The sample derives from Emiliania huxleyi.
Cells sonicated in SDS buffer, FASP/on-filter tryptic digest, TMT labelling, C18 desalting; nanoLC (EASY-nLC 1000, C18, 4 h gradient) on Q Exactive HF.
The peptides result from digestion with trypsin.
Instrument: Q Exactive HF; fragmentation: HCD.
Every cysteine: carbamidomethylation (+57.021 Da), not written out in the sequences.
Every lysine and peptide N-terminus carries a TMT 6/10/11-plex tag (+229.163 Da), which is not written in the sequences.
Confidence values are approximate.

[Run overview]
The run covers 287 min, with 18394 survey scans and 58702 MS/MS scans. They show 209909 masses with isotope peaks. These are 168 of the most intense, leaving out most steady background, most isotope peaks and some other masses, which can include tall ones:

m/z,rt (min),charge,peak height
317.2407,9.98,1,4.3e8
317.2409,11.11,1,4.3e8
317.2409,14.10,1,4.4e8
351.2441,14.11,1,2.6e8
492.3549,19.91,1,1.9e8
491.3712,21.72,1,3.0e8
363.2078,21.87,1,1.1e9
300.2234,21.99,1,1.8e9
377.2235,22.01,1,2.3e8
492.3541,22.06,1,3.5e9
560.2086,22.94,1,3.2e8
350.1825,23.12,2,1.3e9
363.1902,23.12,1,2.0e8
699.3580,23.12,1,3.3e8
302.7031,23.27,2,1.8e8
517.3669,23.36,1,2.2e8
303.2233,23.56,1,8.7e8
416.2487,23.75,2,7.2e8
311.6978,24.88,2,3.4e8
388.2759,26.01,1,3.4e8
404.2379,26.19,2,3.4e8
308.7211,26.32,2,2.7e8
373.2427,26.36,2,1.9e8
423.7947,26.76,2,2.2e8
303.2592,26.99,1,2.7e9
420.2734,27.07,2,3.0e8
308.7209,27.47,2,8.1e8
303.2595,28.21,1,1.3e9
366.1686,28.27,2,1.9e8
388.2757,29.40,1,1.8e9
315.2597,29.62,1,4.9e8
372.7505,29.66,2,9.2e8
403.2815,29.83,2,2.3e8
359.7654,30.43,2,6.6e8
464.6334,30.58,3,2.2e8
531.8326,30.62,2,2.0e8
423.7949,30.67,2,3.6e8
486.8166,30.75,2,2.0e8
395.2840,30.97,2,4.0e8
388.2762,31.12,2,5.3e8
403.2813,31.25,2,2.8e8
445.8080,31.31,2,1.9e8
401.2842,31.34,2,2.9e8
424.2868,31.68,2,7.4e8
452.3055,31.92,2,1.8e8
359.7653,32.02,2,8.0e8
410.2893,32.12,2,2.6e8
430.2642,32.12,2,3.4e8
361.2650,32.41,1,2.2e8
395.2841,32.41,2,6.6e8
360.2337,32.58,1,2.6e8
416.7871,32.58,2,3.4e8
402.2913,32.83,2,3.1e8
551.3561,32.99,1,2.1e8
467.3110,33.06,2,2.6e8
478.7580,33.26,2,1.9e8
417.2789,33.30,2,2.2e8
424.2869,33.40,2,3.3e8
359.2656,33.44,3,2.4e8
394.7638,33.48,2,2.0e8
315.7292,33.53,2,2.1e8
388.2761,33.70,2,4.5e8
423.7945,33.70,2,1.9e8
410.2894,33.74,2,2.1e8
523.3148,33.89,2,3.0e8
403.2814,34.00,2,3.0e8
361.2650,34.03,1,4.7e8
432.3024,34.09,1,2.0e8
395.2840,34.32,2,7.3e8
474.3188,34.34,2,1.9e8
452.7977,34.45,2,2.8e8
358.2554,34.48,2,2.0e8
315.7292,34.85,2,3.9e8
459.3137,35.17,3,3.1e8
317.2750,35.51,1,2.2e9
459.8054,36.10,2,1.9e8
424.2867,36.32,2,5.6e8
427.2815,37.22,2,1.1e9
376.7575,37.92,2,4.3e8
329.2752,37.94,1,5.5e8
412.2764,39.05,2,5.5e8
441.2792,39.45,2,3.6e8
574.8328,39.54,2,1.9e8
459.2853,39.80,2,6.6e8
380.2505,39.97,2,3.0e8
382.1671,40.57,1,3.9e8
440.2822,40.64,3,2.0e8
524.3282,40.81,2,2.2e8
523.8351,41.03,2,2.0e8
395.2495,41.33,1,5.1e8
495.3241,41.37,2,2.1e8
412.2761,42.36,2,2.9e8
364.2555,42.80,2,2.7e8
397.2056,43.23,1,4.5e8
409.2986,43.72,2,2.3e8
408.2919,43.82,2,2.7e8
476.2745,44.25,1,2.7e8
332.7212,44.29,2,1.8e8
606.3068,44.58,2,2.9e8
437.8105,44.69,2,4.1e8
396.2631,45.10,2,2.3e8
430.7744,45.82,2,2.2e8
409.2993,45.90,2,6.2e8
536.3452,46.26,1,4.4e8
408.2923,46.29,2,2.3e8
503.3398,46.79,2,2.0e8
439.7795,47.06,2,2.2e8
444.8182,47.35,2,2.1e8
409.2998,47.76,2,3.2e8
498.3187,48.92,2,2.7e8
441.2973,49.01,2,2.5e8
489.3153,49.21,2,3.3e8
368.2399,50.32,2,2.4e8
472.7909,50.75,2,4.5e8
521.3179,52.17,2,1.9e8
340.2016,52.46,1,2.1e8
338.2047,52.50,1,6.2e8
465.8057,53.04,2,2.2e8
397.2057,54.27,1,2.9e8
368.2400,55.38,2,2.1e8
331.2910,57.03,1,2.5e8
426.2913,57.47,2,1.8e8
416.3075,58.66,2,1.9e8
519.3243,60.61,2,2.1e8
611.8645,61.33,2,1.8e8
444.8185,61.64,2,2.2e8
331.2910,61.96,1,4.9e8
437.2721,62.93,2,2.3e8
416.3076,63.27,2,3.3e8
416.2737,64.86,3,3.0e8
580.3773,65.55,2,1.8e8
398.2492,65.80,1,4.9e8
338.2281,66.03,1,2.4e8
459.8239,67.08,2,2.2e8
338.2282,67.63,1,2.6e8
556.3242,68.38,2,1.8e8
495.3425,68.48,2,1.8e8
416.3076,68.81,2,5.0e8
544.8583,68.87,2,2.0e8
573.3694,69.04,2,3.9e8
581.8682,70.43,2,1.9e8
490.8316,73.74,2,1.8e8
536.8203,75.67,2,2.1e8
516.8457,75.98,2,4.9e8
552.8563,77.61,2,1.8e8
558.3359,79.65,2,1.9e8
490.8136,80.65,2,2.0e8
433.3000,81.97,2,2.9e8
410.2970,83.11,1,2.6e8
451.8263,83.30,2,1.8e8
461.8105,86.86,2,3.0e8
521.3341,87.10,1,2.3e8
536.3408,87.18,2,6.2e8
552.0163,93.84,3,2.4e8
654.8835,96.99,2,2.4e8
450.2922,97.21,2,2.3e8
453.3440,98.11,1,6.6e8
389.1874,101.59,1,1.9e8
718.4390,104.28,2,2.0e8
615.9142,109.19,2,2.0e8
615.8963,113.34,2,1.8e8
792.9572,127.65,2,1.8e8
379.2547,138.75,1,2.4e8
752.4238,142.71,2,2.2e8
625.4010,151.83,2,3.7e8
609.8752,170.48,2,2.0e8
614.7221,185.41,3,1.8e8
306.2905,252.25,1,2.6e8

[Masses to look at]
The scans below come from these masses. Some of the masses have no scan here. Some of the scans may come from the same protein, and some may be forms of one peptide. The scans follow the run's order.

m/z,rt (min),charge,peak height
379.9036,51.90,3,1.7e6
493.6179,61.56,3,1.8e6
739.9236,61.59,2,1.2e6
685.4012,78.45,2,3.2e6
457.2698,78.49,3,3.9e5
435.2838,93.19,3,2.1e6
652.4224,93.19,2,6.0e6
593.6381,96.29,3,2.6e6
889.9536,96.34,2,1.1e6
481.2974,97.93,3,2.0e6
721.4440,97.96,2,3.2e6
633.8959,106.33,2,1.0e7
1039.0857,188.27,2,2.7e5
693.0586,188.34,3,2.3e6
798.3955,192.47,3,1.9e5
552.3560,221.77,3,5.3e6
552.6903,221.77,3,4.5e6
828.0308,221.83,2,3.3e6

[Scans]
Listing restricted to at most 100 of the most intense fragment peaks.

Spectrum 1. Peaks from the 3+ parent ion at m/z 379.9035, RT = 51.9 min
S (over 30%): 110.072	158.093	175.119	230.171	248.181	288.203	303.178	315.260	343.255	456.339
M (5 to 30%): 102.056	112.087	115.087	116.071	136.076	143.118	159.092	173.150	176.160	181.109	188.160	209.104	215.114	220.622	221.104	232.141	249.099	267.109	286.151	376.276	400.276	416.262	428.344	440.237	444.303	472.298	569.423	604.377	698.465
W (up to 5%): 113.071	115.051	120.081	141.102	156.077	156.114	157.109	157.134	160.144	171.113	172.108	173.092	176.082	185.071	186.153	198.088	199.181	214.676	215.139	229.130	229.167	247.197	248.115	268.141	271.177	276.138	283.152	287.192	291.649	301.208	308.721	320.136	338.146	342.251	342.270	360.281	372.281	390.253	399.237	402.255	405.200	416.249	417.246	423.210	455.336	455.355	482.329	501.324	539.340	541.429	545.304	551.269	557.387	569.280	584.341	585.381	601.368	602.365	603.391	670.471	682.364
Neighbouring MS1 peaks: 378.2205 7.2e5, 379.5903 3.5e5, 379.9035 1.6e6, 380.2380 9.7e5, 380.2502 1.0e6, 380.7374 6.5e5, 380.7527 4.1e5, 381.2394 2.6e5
Fragment annotation:
ion	m/z
y1 +R	175.12
y2 +G	232.14
y3 +A	303.18
y4 +H	440.24
y4^2+	220.62
y5 +E	569.28
y6 +L	682.36
b1 +L	343.26
b2 +I	456.34
b3 +L	569.42
b4 +E	698.47
y1-18	157.11
y1-17	158.09
y2-17	215.11
y3-17	286.15
y4-17	423.21
y5-18	551.27
y5-18^2+	276.14
a1	315.26
a2	428.34
a3	541.43
a4	670.47
int. HA-28	181.11
int. HA	209.10
int. EH-18	249.10
int. EH	267.11
int. EHA-18	320.14
int. EHA	338.15
Imm-E	102.06
Imm-H	110.07
Imm-R-17	112.09
cleaved tag	230.17
Candidates, best first:
1) LILEHAGR	0.98
Protein: Uncharacterized protein (EMIHUDRAFT_251701, R1FI10)

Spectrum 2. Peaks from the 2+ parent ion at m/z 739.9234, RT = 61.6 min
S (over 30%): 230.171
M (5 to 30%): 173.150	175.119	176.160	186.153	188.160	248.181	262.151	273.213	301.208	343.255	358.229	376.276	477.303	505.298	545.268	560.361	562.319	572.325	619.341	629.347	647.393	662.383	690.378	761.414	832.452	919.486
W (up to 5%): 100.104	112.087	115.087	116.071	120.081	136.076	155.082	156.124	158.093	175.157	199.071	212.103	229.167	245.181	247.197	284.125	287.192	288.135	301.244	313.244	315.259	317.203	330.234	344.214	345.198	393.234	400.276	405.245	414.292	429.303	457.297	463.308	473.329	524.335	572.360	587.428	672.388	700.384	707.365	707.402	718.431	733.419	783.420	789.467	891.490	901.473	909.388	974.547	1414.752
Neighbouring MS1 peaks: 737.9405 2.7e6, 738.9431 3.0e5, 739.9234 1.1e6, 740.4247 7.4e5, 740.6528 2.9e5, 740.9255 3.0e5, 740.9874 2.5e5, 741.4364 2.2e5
Fragment annotation:
ion	m/z
y1 +K	376.28
y2 +S	463.31
y3 +P	560.36
y4 +S	647.39
y5 +A	718.43
y6 +A	789.47
y9 +GGA	974.55
b1 +A	301.21
b2 +G	358.23
b3 +F	505.30
b4 +G	562.32
b5 +G	619.34
b6 +A	690.38
b7 +A	761.41
b8 +A	832.45
b9 +S	919.49
b9-18	901.47
a1	273.21
a2	330.23
a3	477.30
a6	662.38
a7	733.42
a9	891.49
Imm-F	120.08
cleaved tag	230.17
Candidates, best first:
1) AGFGGAAASPSK	0.99
Protein: Uncharacterized protein (EMIHUDRAFT_251701, R1FI10)

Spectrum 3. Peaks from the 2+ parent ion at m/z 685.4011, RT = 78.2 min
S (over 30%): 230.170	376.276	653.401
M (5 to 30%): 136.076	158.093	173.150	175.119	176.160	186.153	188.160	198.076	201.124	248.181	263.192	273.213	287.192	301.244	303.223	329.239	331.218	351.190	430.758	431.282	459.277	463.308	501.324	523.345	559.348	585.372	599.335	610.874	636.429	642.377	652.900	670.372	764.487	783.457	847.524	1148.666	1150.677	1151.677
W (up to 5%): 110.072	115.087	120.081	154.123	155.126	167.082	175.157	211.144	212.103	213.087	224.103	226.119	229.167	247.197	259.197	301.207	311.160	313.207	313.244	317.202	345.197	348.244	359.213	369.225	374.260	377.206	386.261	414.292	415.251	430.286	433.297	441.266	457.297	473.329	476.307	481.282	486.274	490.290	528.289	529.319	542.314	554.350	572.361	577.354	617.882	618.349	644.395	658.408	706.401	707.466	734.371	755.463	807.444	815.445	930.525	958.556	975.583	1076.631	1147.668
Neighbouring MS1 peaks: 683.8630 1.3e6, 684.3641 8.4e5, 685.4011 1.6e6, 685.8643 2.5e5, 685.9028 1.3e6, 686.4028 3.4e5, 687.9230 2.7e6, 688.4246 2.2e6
Fragment annotation:
ion	m/z
y1 +K	376.28
y2 +F	523.35
y3 +I	636.43
y4 +A	707.47
y5 +G	764.49
b1 +T	331.22
b2 +Q	459.28
b5 +M[+15.9949]GA	734.37
y6-64	847.52
y7-64	975.58
b2-18	441.27
b3-64	542.31
b4-64	599.34
b5-64	670.37
b6-64	783.46
b7-64	930.53
a1	303.22
a2	431.28
precursor-64^2+	653.40
Imm-F	120.08
cleaved tag	230.17
Candidates, best first:
1) TQM[+15.9949]GAIFK	0.99
Protein: Uncharacterized protein (EHUX00137_LOCUS45233, A0A6T0GN10)

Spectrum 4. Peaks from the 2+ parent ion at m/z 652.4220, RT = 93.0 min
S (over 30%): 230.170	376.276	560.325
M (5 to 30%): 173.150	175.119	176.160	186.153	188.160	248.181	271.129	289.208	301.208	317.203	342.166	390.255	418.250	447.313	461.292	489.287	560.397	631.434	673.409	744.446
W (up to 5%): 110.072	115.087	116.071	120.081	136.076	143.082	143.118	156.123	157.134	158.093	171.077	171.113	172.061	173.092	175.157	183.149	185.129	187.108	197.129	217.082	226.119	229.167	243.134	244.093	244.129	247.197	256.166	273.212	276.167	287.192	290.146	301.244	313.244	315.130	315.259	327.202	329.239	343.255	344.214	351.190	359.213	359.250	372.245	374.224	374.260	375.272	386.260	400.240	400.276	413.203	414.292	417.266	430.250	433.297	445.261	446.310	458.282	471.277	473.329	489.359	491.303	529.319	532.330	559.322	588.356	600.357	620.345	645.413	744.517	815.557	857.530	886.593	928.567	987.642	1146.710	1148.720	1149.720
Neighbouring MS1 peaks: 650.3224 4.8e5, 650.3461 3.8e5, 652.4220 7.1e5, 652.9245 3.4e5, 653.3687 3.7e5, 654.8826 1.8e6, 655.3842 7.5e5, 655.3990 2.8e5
Fragment annotation:
ion	m/z
y1 +K	376.28
y2 +A	447.31
y3 +I	560.40
y4 +A	631.43
y5 +I	744.52
y6 +A	815.56
y7 +A	886.59
y8 +T	987.64
b1 +S	317.20
b2 +T	418.25
b3 +A	489.29
b4 +A	560.33
b5 +I	673.41
b6 +A	744.45
b7 +I	857.53
b8 +A	928.57
y1-17	359.25
b2-18	400.24
b3-18	471.28
a1	289.21
a2	390.26
a3	461.29
a4	532.33
a5	645.41
int. TAA-18	226.12
int. TAA	244.13
int. AAI	256.17
int. AAIA	327.20
cleaved tag	230.17
Candidates, best first:
1) STAAIAIAK	0.99
Protein: Uncharacterized protein (EHUX00137_LOCUS45233, A0A6T0GN10)

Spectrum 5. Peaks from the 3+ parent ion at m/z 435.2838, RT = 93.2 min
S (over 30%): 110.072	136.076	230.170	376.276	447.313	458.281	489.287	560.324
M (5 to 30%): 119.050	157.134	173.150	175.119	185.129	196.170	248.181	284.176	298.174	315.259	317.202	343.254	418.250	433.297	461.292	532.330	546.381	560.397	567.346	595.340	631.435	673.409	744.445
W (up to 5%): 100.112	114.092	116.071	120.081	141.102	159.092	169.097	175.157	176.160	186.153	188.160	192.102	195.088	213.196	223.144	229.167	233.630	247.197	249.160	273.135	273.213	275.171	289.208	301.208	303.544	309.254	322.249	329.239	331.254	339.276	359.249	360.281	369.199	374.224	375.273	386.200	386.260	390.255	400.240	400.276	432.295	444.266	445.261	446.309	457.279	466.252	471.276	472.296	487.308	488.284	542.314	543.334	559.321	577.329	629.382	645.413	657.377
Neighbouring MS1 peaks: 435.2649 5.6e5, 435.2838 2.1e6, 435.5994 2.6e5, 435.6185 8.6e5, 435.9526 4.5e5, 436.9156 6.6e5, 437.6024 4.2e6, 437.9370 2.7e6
Same neutral mass as scan 4, at another charge and at about the same time. Recurring here: scan 4's b3, b4, b5, b6, y1, y2, y3 and y4.
Fragment annotation:
ion	m/z
y1 +K	376.28
y2 +A	447.31
y3 +I	560.40
y4 +A	631.44
b1 +S	317.20
b2 +T	418.25
b3 +A	489.29
b4 +A	560.32
b5 +I	673.41
b6 +A	744.45
y1-17	359.25
b2-18	400.24
b3-18	471.28
b4-18	542.31
a1	289.21
a2	390.26
a3	461.29
a4	532.33
a5	645.41
int. AI-28	157.13
int. AI	185.13
cleaved tag	230.17
Candidates, best first:
1) STAAIAIAK	0.99
Protein: Uncharacterized protein (EHUX00137_LOCUS45233, A0A6T0GN10)

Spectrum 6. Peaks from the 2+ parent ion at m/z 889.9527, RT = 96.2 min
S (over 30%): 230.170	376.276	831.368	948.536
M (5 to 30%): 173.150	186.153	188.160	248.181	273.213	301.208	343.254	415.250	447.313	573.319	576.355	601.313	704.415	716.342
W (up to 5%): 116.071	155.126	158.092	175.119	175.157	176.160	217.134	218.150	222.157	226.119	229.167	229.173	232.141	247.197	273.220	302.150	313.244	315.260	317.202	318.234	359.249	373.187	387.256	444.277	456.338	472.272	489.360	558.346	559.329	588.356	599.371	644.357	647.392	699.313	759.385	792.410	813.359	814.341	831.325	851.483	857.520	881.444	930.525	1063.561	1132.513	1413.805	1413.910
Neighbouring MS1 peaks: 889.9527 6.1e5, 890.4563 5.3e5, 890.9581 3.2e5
Fragment annotation:
ion	m/z
y1 +K	376.28
y2 +A	447.31
y3 +E	576.36
y4 +A	647.39
y5 +G	704.42
y6 +F	851.48
y7 +P	948.54
y8 +D	1063.56
b1 +A	301.21
b2 +N	415.25
b3 +G	472.27
b4 +E	601.31
b5 +D	716.34
b6 +D	831.37
b9 +PFG	1132.51
y1-17	359.25
y3-18	558.35
y3-17	559.33
y7-18	930.53
b5-17	699.31
b6-18	813.36
b6-17	814.34
a1	273.21
a2	387.26
a3	444.28
a4	573.32
precursor-17^2+	881.44
int. PFG	302.15
int. PFGA	373.19
cleaved tag	230.17
Candidates, best first:
1) ANGEDDPFGAEAK	0.99
Protein: Uncharacterized protein (EHUX00137_LOCUS45233, A0A6T0GN10)

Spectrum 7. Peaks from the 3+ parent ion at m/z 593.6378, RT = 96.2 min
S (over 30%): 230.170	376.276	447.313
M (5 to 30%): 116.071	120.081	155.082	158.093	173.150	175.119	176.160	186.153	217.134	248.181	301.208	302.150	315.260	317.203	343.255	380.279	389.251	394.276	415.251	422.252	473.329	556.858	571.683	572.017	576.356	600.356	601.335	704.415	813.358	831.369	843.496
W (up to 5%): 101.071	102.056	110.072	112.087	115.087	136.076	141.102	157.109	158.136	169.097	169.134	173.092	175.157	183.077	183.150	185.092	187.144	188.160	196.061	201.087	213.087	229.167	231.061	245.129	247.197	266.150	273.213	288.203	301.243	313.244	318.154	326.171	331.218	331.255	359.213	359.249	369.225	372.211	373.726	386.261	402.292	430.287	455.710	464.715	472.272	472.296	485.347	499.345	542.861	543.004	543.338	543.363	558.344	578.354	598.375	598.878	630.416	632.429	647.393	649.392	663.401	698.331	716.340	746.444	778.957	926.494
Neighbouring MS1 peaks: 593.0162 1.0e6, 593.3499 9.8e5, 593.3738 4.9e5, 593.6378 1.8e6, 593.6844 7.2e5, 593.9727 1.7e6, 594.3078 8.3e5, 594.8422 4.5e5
The same neutral mass as scan 6, in a different charge state and at about the same time. Recurring here: that scan's b3, b5, b6, y1, y2, y3, y4 and y5.
Fragment annotation:
ion	m/z
y1 +K	376.28
y2 +A	447.31
y3 +E	576.36
y4 +A	647.39
y5 +G	704.42
b1 +A	301.21
b2 +N	415.25
b3 +G	472.27
b5 +ED	716.34
b6 +D	831.37
y1-17	359.25
y2-17	430.29
y3-18	558.34
b5-18	698.33
b6-18	813.36
a1	273.21
int. PFG	302.15
Imm-E	102.06
Imm-F	120.08
cleaved tag	230.17
Candidates, best first:
1) ANGEDDPFGAEAK	0.99
Protein: Uncharacterized protein (EHUX00137_LOCUS45233, A0A6T0GN10)

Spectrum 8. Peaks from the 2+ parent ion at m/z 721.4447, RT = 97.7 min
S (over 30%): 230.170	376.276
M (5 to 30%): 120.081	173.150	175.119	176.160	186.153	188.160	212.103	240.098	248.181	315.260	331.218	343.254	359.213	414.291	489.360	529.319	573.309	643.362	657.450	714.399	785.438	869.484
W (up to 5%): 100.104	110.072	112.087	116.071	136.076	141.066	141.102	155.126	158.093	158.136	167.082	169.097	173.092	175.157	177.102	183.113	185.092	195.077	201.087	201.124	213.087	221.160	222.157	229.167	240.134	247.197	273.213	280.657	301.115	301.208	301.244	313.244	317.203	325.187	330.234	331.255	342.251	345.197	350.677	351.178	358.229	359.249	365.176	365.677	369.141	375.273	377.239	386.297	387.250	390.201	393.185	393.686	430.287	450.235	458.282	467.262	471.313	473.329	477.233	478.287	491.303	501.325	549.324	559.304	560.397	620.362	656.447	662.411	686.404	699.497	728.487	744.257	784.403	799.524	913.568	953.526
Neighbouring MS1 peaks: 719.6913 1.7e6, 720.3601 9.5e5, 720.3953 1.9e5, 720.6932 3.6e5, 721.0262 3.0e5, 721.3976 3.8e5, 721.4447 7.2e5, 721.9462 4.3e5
Fragment annotation:
ion	m/z
y1 +K	376.28
y2 +I	489.36
y3 +A	560.40
y4 +P	657.45
y5 +A	728.49
y6 +A	799.52
y7 +N	913.57
b1 +I	343.25
b2 +A	414.29
b3 +D	529.32
b4 +N	643.36
b5 +A	714.40
b6 +A	785.44
b8 +PA	953.53
y1-17	359.25
a1	315.26
a2	386.30
a3	501.33
a5	686.40
int. AAP	240.13
int. ADN	301.12
cleaved tag	230.17
Candidates, best first:
1) IADNAAPAIK	0.99
Protein: Uncharacterized protein (EHUX00137_LOCUS45233, A0A6T0GN10)

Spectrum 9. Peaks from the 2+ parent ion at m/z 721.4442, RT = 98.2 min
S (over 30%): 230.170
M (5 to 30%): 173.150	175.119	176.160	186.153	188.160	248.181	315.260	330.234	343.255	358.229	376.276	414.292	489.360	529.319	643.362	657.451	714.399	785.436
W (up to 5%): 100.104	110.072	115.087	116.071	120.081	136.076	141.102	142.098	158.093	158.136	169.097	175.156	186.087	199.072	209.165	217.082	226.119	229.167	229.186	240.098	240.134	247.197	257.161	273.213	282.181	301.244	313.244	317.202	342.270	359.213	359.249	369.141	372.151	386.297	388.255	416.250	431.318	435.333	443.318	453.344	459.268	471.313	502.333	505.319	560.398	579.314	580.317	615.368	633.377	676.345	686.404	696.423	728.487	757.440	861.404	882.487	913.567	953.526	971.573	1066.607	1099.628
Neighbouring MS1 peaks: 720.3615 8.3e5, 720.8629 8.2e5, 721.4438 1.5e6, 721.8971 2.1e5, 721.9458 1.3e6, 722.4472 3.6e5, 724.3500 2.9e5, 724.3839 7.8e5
The same precursor as scan 8. Recurring here: that scan's b6, b8, y1, y2, y3, y4, y5 and y7.
Fragment annotation:
ion	m/z
y1 +K	376.28
y2 +I	489.36
y3 +A	560.40
y4 +P	657.45
y5 +A	728.49
y7 +NA	913.57
y9 +AD	1099.63
b1 +I	343.26
b2 +A	414.29
b3 +D	529.32
b4 +N	643.36
b5 +A	714.40
b6 +A	785.44
b7 +P	882.49
b8 +A	953.53
b9 +I	1066.61
y1-17	359.25
a1	315.26
a2	386.30
a4	615.37
a5	686.40
a6	757.44
int. AAP	240.13
int. PAI	282.18
int. ADNA	372.15
cleaved tag	230.17
Candidates, best first:
1) IADNAAPAIK	0.99
Protein: Uncharacterized protein (EHUX00137_LOCUS45233, A0A6T0GN10)

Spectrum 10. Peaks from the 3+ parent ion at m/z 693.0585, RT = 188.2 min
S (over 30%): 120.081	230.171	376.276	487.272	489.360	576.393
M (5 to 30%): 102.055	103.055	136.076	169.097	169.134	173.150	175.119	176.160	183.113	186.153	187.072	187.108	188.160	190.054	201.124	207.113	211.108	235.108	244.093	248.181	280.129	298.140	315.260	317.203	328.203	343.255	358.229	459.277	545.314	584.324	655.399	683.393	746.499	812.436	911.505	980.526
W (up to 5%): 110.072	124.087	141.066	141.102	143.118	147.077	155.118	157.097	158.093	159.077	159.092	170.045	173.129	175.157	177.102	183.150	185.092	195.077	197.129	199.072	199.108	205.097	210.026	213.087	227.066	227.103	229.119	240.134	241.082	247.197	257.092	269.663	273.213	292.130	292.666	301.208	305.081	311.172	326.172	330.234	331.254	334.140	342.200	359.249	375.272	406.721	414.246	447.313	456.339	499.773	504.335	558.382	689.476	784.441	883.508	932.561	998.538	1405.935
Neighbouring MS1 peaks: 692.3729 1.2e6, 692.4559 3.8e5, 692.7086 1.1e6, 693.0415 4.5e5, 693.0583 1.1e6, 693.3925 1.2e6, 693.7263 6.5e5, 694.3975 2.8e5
Fragment annotation:
ion	m/z
y1 +K	376.28
y2 +L	489.36
y3 +S	576.39
y4 +L	689.48
y5 +G	746.50
y7 +GE	932.56
b1 +Q	358.23
b2 +E	487.27
b3 +P	584.32
b4 +V	683.39
b5 +E	812.44
b6 +V	911.51
b7 +S	998.54
y1-17	359.25
y3-18	558.38
b7-18	980.53
a1	330.23
a2	459.28
a4	655.40
a5	784.44
a6	883.51
int. GE-28	159.08
int. VS-18	169.10
int. PV-28	169.13
int. LS-28	173.13
int. FG-28	177.10
int. LS-18	183.11
int. GE	187.07
int. VS	187.11
int. PV	197.13
int. EP-28	199.11
int. LS	201.12
int. FG	205.10
int. SF-28	207.11
int. VE-18	211.11
int. EP	227.10
int. VE	229.12
int. SF	235.11
int. GEG	244.09
int. SFG	292.13
int. EPV	326.17
int. FGE	334.14
Imm-E	102.06
Imm-F	120.08
cleaved tag	230.17
Candidates, best first:
1) QEPVEVSFGEGLSLK	0.99
Protein: Uncharacterized protein (EHUX00137_LOCUS45233, A0A6T0GN10)

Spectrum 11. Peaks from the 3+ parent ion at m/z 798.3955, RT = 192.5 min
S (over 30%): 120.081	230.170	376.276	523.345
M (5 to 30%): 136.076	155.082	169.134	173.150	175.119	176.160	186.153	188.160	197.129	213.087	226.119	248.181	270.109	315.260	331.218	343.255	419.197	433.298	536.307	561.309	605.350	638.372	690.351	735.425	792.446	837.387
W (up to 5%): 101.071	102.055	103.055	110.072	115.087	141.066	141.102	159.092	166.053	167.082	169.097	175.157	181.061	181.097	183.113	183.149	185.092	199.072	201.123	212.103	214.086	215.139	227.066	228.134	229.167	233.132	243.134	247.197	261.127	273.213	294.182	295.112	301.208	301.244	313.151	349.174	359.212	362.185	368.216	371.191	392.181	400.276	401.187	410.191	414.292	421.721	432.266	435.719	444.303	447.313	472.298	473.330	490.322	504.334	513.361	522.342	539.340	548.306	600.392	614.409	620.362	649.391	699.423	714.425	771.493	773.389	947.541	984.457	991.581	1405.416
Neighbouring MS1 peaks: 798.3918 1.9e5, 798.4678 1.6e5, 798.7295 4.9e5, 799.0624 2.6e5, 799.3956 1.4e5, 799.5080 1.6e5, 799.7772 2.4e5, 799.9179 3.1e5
Fragment annotation:
ion	m/z
y1 +K	376.28
y2 +F	523.35
y3 +D	638.37
y4 +P	735.43
y4^2+	368.22
y5 +G	792.45
b1 +T	331.22
b2 +T	432.27
b3 +E	561.31
b4 +E	690.35
b5 +M[+15.9949]	837.39
b6 +F	984.46
y3-18	620.36
y4-18^2+	359.21
b5-64	773.39
int. GPD	270.11
Imm-E	102.06
Imm-F	120.08
cleaved tag	230.17
Candidates, best first:
1) TTEEM[+15.9949]FM[+15.9949]LEDIGPDFK	0.99
Protein: Uncharacterized protein (EHUX00137_LOCUS45233, A0A6T0GN10)
Apparently also in the isolation window: LFDTLQLCK, 2+, precursor 798.47. Ions: b2 490.32, y2 536.31, b3 605.35, y3 649.39, b6 947.54, y6 991.58

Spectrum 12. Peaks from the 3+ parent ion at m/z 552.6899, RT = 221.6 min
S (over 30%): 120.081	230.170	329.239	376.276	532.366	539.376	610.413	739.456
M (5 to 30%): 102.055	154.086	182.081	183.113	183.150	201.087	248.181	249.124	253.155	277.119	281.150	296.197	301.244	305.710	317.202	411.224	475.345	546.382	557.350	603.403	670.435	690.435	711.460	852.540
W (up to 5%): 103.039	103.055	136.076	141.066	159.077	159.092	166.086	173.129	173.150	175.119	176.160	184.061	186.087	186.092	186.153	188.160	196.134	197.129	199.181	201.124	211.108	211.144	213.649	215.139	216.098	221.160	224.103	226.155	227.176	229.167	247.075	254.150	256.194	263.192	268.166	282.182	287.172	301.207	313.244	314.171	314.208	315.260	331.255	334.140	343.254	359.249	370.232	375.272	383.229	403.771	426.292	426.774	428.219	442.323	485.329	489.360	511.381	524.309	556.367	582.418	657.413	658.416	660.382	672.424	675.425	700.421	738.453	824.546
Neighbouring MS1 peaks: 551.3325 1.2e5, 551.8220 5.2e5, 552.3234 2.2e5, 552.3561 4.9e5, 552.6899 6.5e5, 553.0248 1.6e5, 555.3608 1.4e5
Fragment annotation:
ion	m/z
y1 +K	376.28
y2 +V	475.35
y3 +G	532.37
y4 +A	603.40
y5 +S	690.44
b1 +V	329.24
b2 +P	426.29
b3 +L	539.38
b4 +A	610.41
b5 +E	739.46
b6 +L	852.54
y1-17	359.25
y5-18	672.42
a1	301.24
a3	511.38
a4	582.42
a5	711.46
a6	824.55
int. SA-18	141.07
int. SA	159.08
int. LS-28	173.13
int. LS-18	183.11
int. PL-28	183.15
int. LL-28	199.18
int. AE	201.09
int. LS	201.12
int. PL	211.14
int. SAG	216.10
int. LL	227.18
int. PLA	282.18
int. LLS-18	296.20
int. LAE	314.17
int. LLS	314.21
int. PLAE	411.22
int. PLAEL	524.31
Imm-E	102.06
cleaved tag	230.17
Candidates, best first:
1) VPLAELLSAGVK selected as M+1	0.99
Protein: Uncharacterized protein (EHUX00137_LOCUS45233, A0A6T0GN10)

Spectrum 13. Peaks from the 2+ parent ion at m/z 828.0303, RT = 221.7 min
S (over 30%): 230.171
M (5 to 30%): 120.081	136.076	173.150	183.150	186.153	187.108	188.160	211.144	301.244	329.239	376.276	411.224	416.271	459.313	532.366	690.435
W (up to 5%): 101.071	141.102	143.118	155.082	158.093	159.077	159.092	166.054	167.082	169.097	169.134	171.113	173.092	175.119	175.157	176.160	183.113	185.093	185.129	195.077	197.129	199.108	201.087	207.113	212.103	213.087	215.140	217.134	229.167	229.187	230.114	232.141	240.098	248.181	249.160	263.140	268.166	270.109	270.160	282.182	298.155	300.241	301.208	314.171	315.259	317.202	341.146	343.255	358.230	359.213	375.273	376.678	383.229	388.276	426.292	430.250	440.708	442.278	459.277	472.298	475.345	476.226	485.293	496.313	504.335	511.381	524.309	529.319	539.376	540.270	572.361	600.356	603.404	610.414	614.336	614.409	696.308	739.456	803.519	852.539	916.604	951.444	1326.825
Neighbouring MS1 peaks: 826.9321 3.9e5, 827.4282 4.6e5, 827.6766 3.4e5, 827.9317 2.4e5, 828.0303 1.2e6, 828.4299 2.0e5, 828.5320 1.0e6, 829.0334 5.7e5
Fragment annotation:
ion	m/z
y1 +K	376.28
y2 +V	475.35
y3 +G	532.37
y4 +A	603.40
y5 +S	690.44
y6 +L	803.52
y7 +L	916.60
y11	1326.83
b1 +V	329.24
b2 +P	426.29
b3 +L	539.38
b4 +A	610.41
b5 +E	739.46
b6 +L	852.54
a1	301.24
a3	511.38
int. PLA	282.18
int. LAE	314.17
int. PLAE	411.22
int. PLAEL	524.31
cleaved tag	230.17
Candidates, best first:
1) VPLAELLSAGVK	0.99
Protein: Uncharacterized protein (EHUX00137_LOCUS45233, A0A6T0GN10)

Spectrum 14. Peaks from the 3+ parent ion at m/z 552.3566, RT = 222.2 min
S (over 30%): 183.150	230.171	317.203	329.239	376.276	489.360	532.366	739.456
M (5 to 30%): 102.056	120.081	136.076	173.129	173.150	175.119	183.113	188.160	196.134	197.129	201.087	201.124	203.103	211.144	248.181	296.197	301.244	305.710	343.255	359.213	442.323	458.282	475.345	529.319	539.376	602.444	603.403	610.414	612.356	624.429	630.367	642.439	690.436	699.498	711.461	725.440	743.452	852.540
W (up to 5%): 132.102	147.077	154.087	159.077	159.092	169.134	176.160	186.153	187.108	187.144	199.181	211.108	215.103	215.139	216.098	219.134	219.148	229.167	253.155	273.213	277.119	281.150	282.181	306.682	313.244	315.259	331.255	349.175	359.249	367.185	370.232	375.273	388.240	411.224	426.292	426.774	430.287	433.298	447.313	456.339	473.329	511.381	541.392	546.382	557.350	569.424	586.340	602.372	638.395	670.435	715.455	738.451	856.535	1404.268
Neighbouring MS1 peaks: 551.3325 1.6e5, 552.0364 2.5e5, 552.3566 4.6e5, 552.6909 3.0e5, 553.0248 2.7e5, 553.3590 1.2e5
Same neutral mass as scan 13, at another charge and at about the same time. The peaks in common include scan 13's b4, b5, b6, y1, y2, y3, y4 and y5.
Fragment annotation:
ion	m/z
y1 +K	376.28
y2 +V	475.35
y3 +G	532.37
y4 +A	603.40
y5 +S	690.44
b1 +V	329.24
b2 +P	426.29
b3 +L	539.38
b4 +A	610.41
b5 +E	739.46
b6 +L	852.54
y1-17	359.25
a1	301.24
a3	511.38
a5	711.46
int. SAG	216.10
int. PLA	282.18
int. PLAE	411.22
Imm-E	102.06
cleaved tag	230.17
Candidates, best first:
1) VPLAELLSAGVK	0.99
Protein: Uncharacterized protein (EHUX00137_LOCUS45233, A0A6T0GN10)

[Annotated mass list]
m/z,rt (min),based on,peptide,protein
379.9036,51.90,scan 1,LILEHAGR,Uncharacterized protein (R1FI10)
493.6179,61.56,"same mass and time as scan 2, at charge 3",AGFGGAAASPSK,Uncharacterized protein (R1FI10)
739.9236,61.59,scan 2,AGFGGAAASPSK,Uncharacterized protein (R1FI10)
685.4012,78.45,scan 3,TQM[+15.9949]GAIFK,Uncharacterized protein (A0A6T0GN10)
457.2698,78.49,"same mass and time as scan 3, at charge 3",TQM[+15.9949]GAIFK,Uncharacterized protein (A0A6T0GN10)
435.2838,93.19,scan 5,STAAIAIAK,Uncharacterized protein (A0A6T0GN10)
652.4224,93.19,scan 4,STAAIAIAK,Uncharacterized protein (A0A6T0GN10)
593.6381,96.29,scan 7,ANGEDDPFGAEAK,Uncharacterized protein (A0A6T0GN10)
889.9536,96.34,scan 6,ANGEDDPFGAEAK,Uncharacterized protein (A0A6T0GN10)
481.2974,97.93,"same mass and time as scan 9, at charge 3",IADNAAPAIK,Uncharacterized protein (A0A6T0GN10)
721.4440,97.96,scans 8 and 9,IADNAAPAIK,Uncharacterized protein (A0A6T0GN10)
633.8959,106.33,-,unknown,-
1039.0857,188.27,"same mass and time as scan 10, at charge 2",QEPVEVSFGEGLSLK,Uncharacterized protein (A0A6T0GN10)
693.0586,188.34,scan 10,QEPVEVSFGEGLSLK,Uncharacterized protein (A0A6T0GN10)
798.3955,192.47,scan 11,TTEEM[+15.9949]FM[+15.9949]LEDIGPDFK,Uncharacterized protein (A0A6T0GN10)
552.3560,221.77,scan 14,VPLAELLSAGVK,Uncharacterized protein (A0A6T0GN10)
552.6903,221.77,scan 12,VPLAELLSAGVK selected as M+1,Uncharacterized protein (A0A6T0GN10)
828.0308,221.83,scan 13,VPLAELLSAGVK,Uncharacterized protein (A0A6T0GN10)

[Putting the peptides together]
- Scans 1 and 2: 2 peptides of Uncharacterized protein (EMIHUDRAFT_251701, R1FI10). These scans cover residues 39-50 and 131-138 of its 208 residues.
- Scans 3, 4, 5, 6, 7, 8, 9, 10, 11, 12, 13 and 14: 7 peptides of Uncharacterized protein (EHUX00137_LOCUS45233, A0A6T0GN10). These scans cover residues 687-702, 717-726, 738-745, 896-917 and 958-984 of its 1000 residues.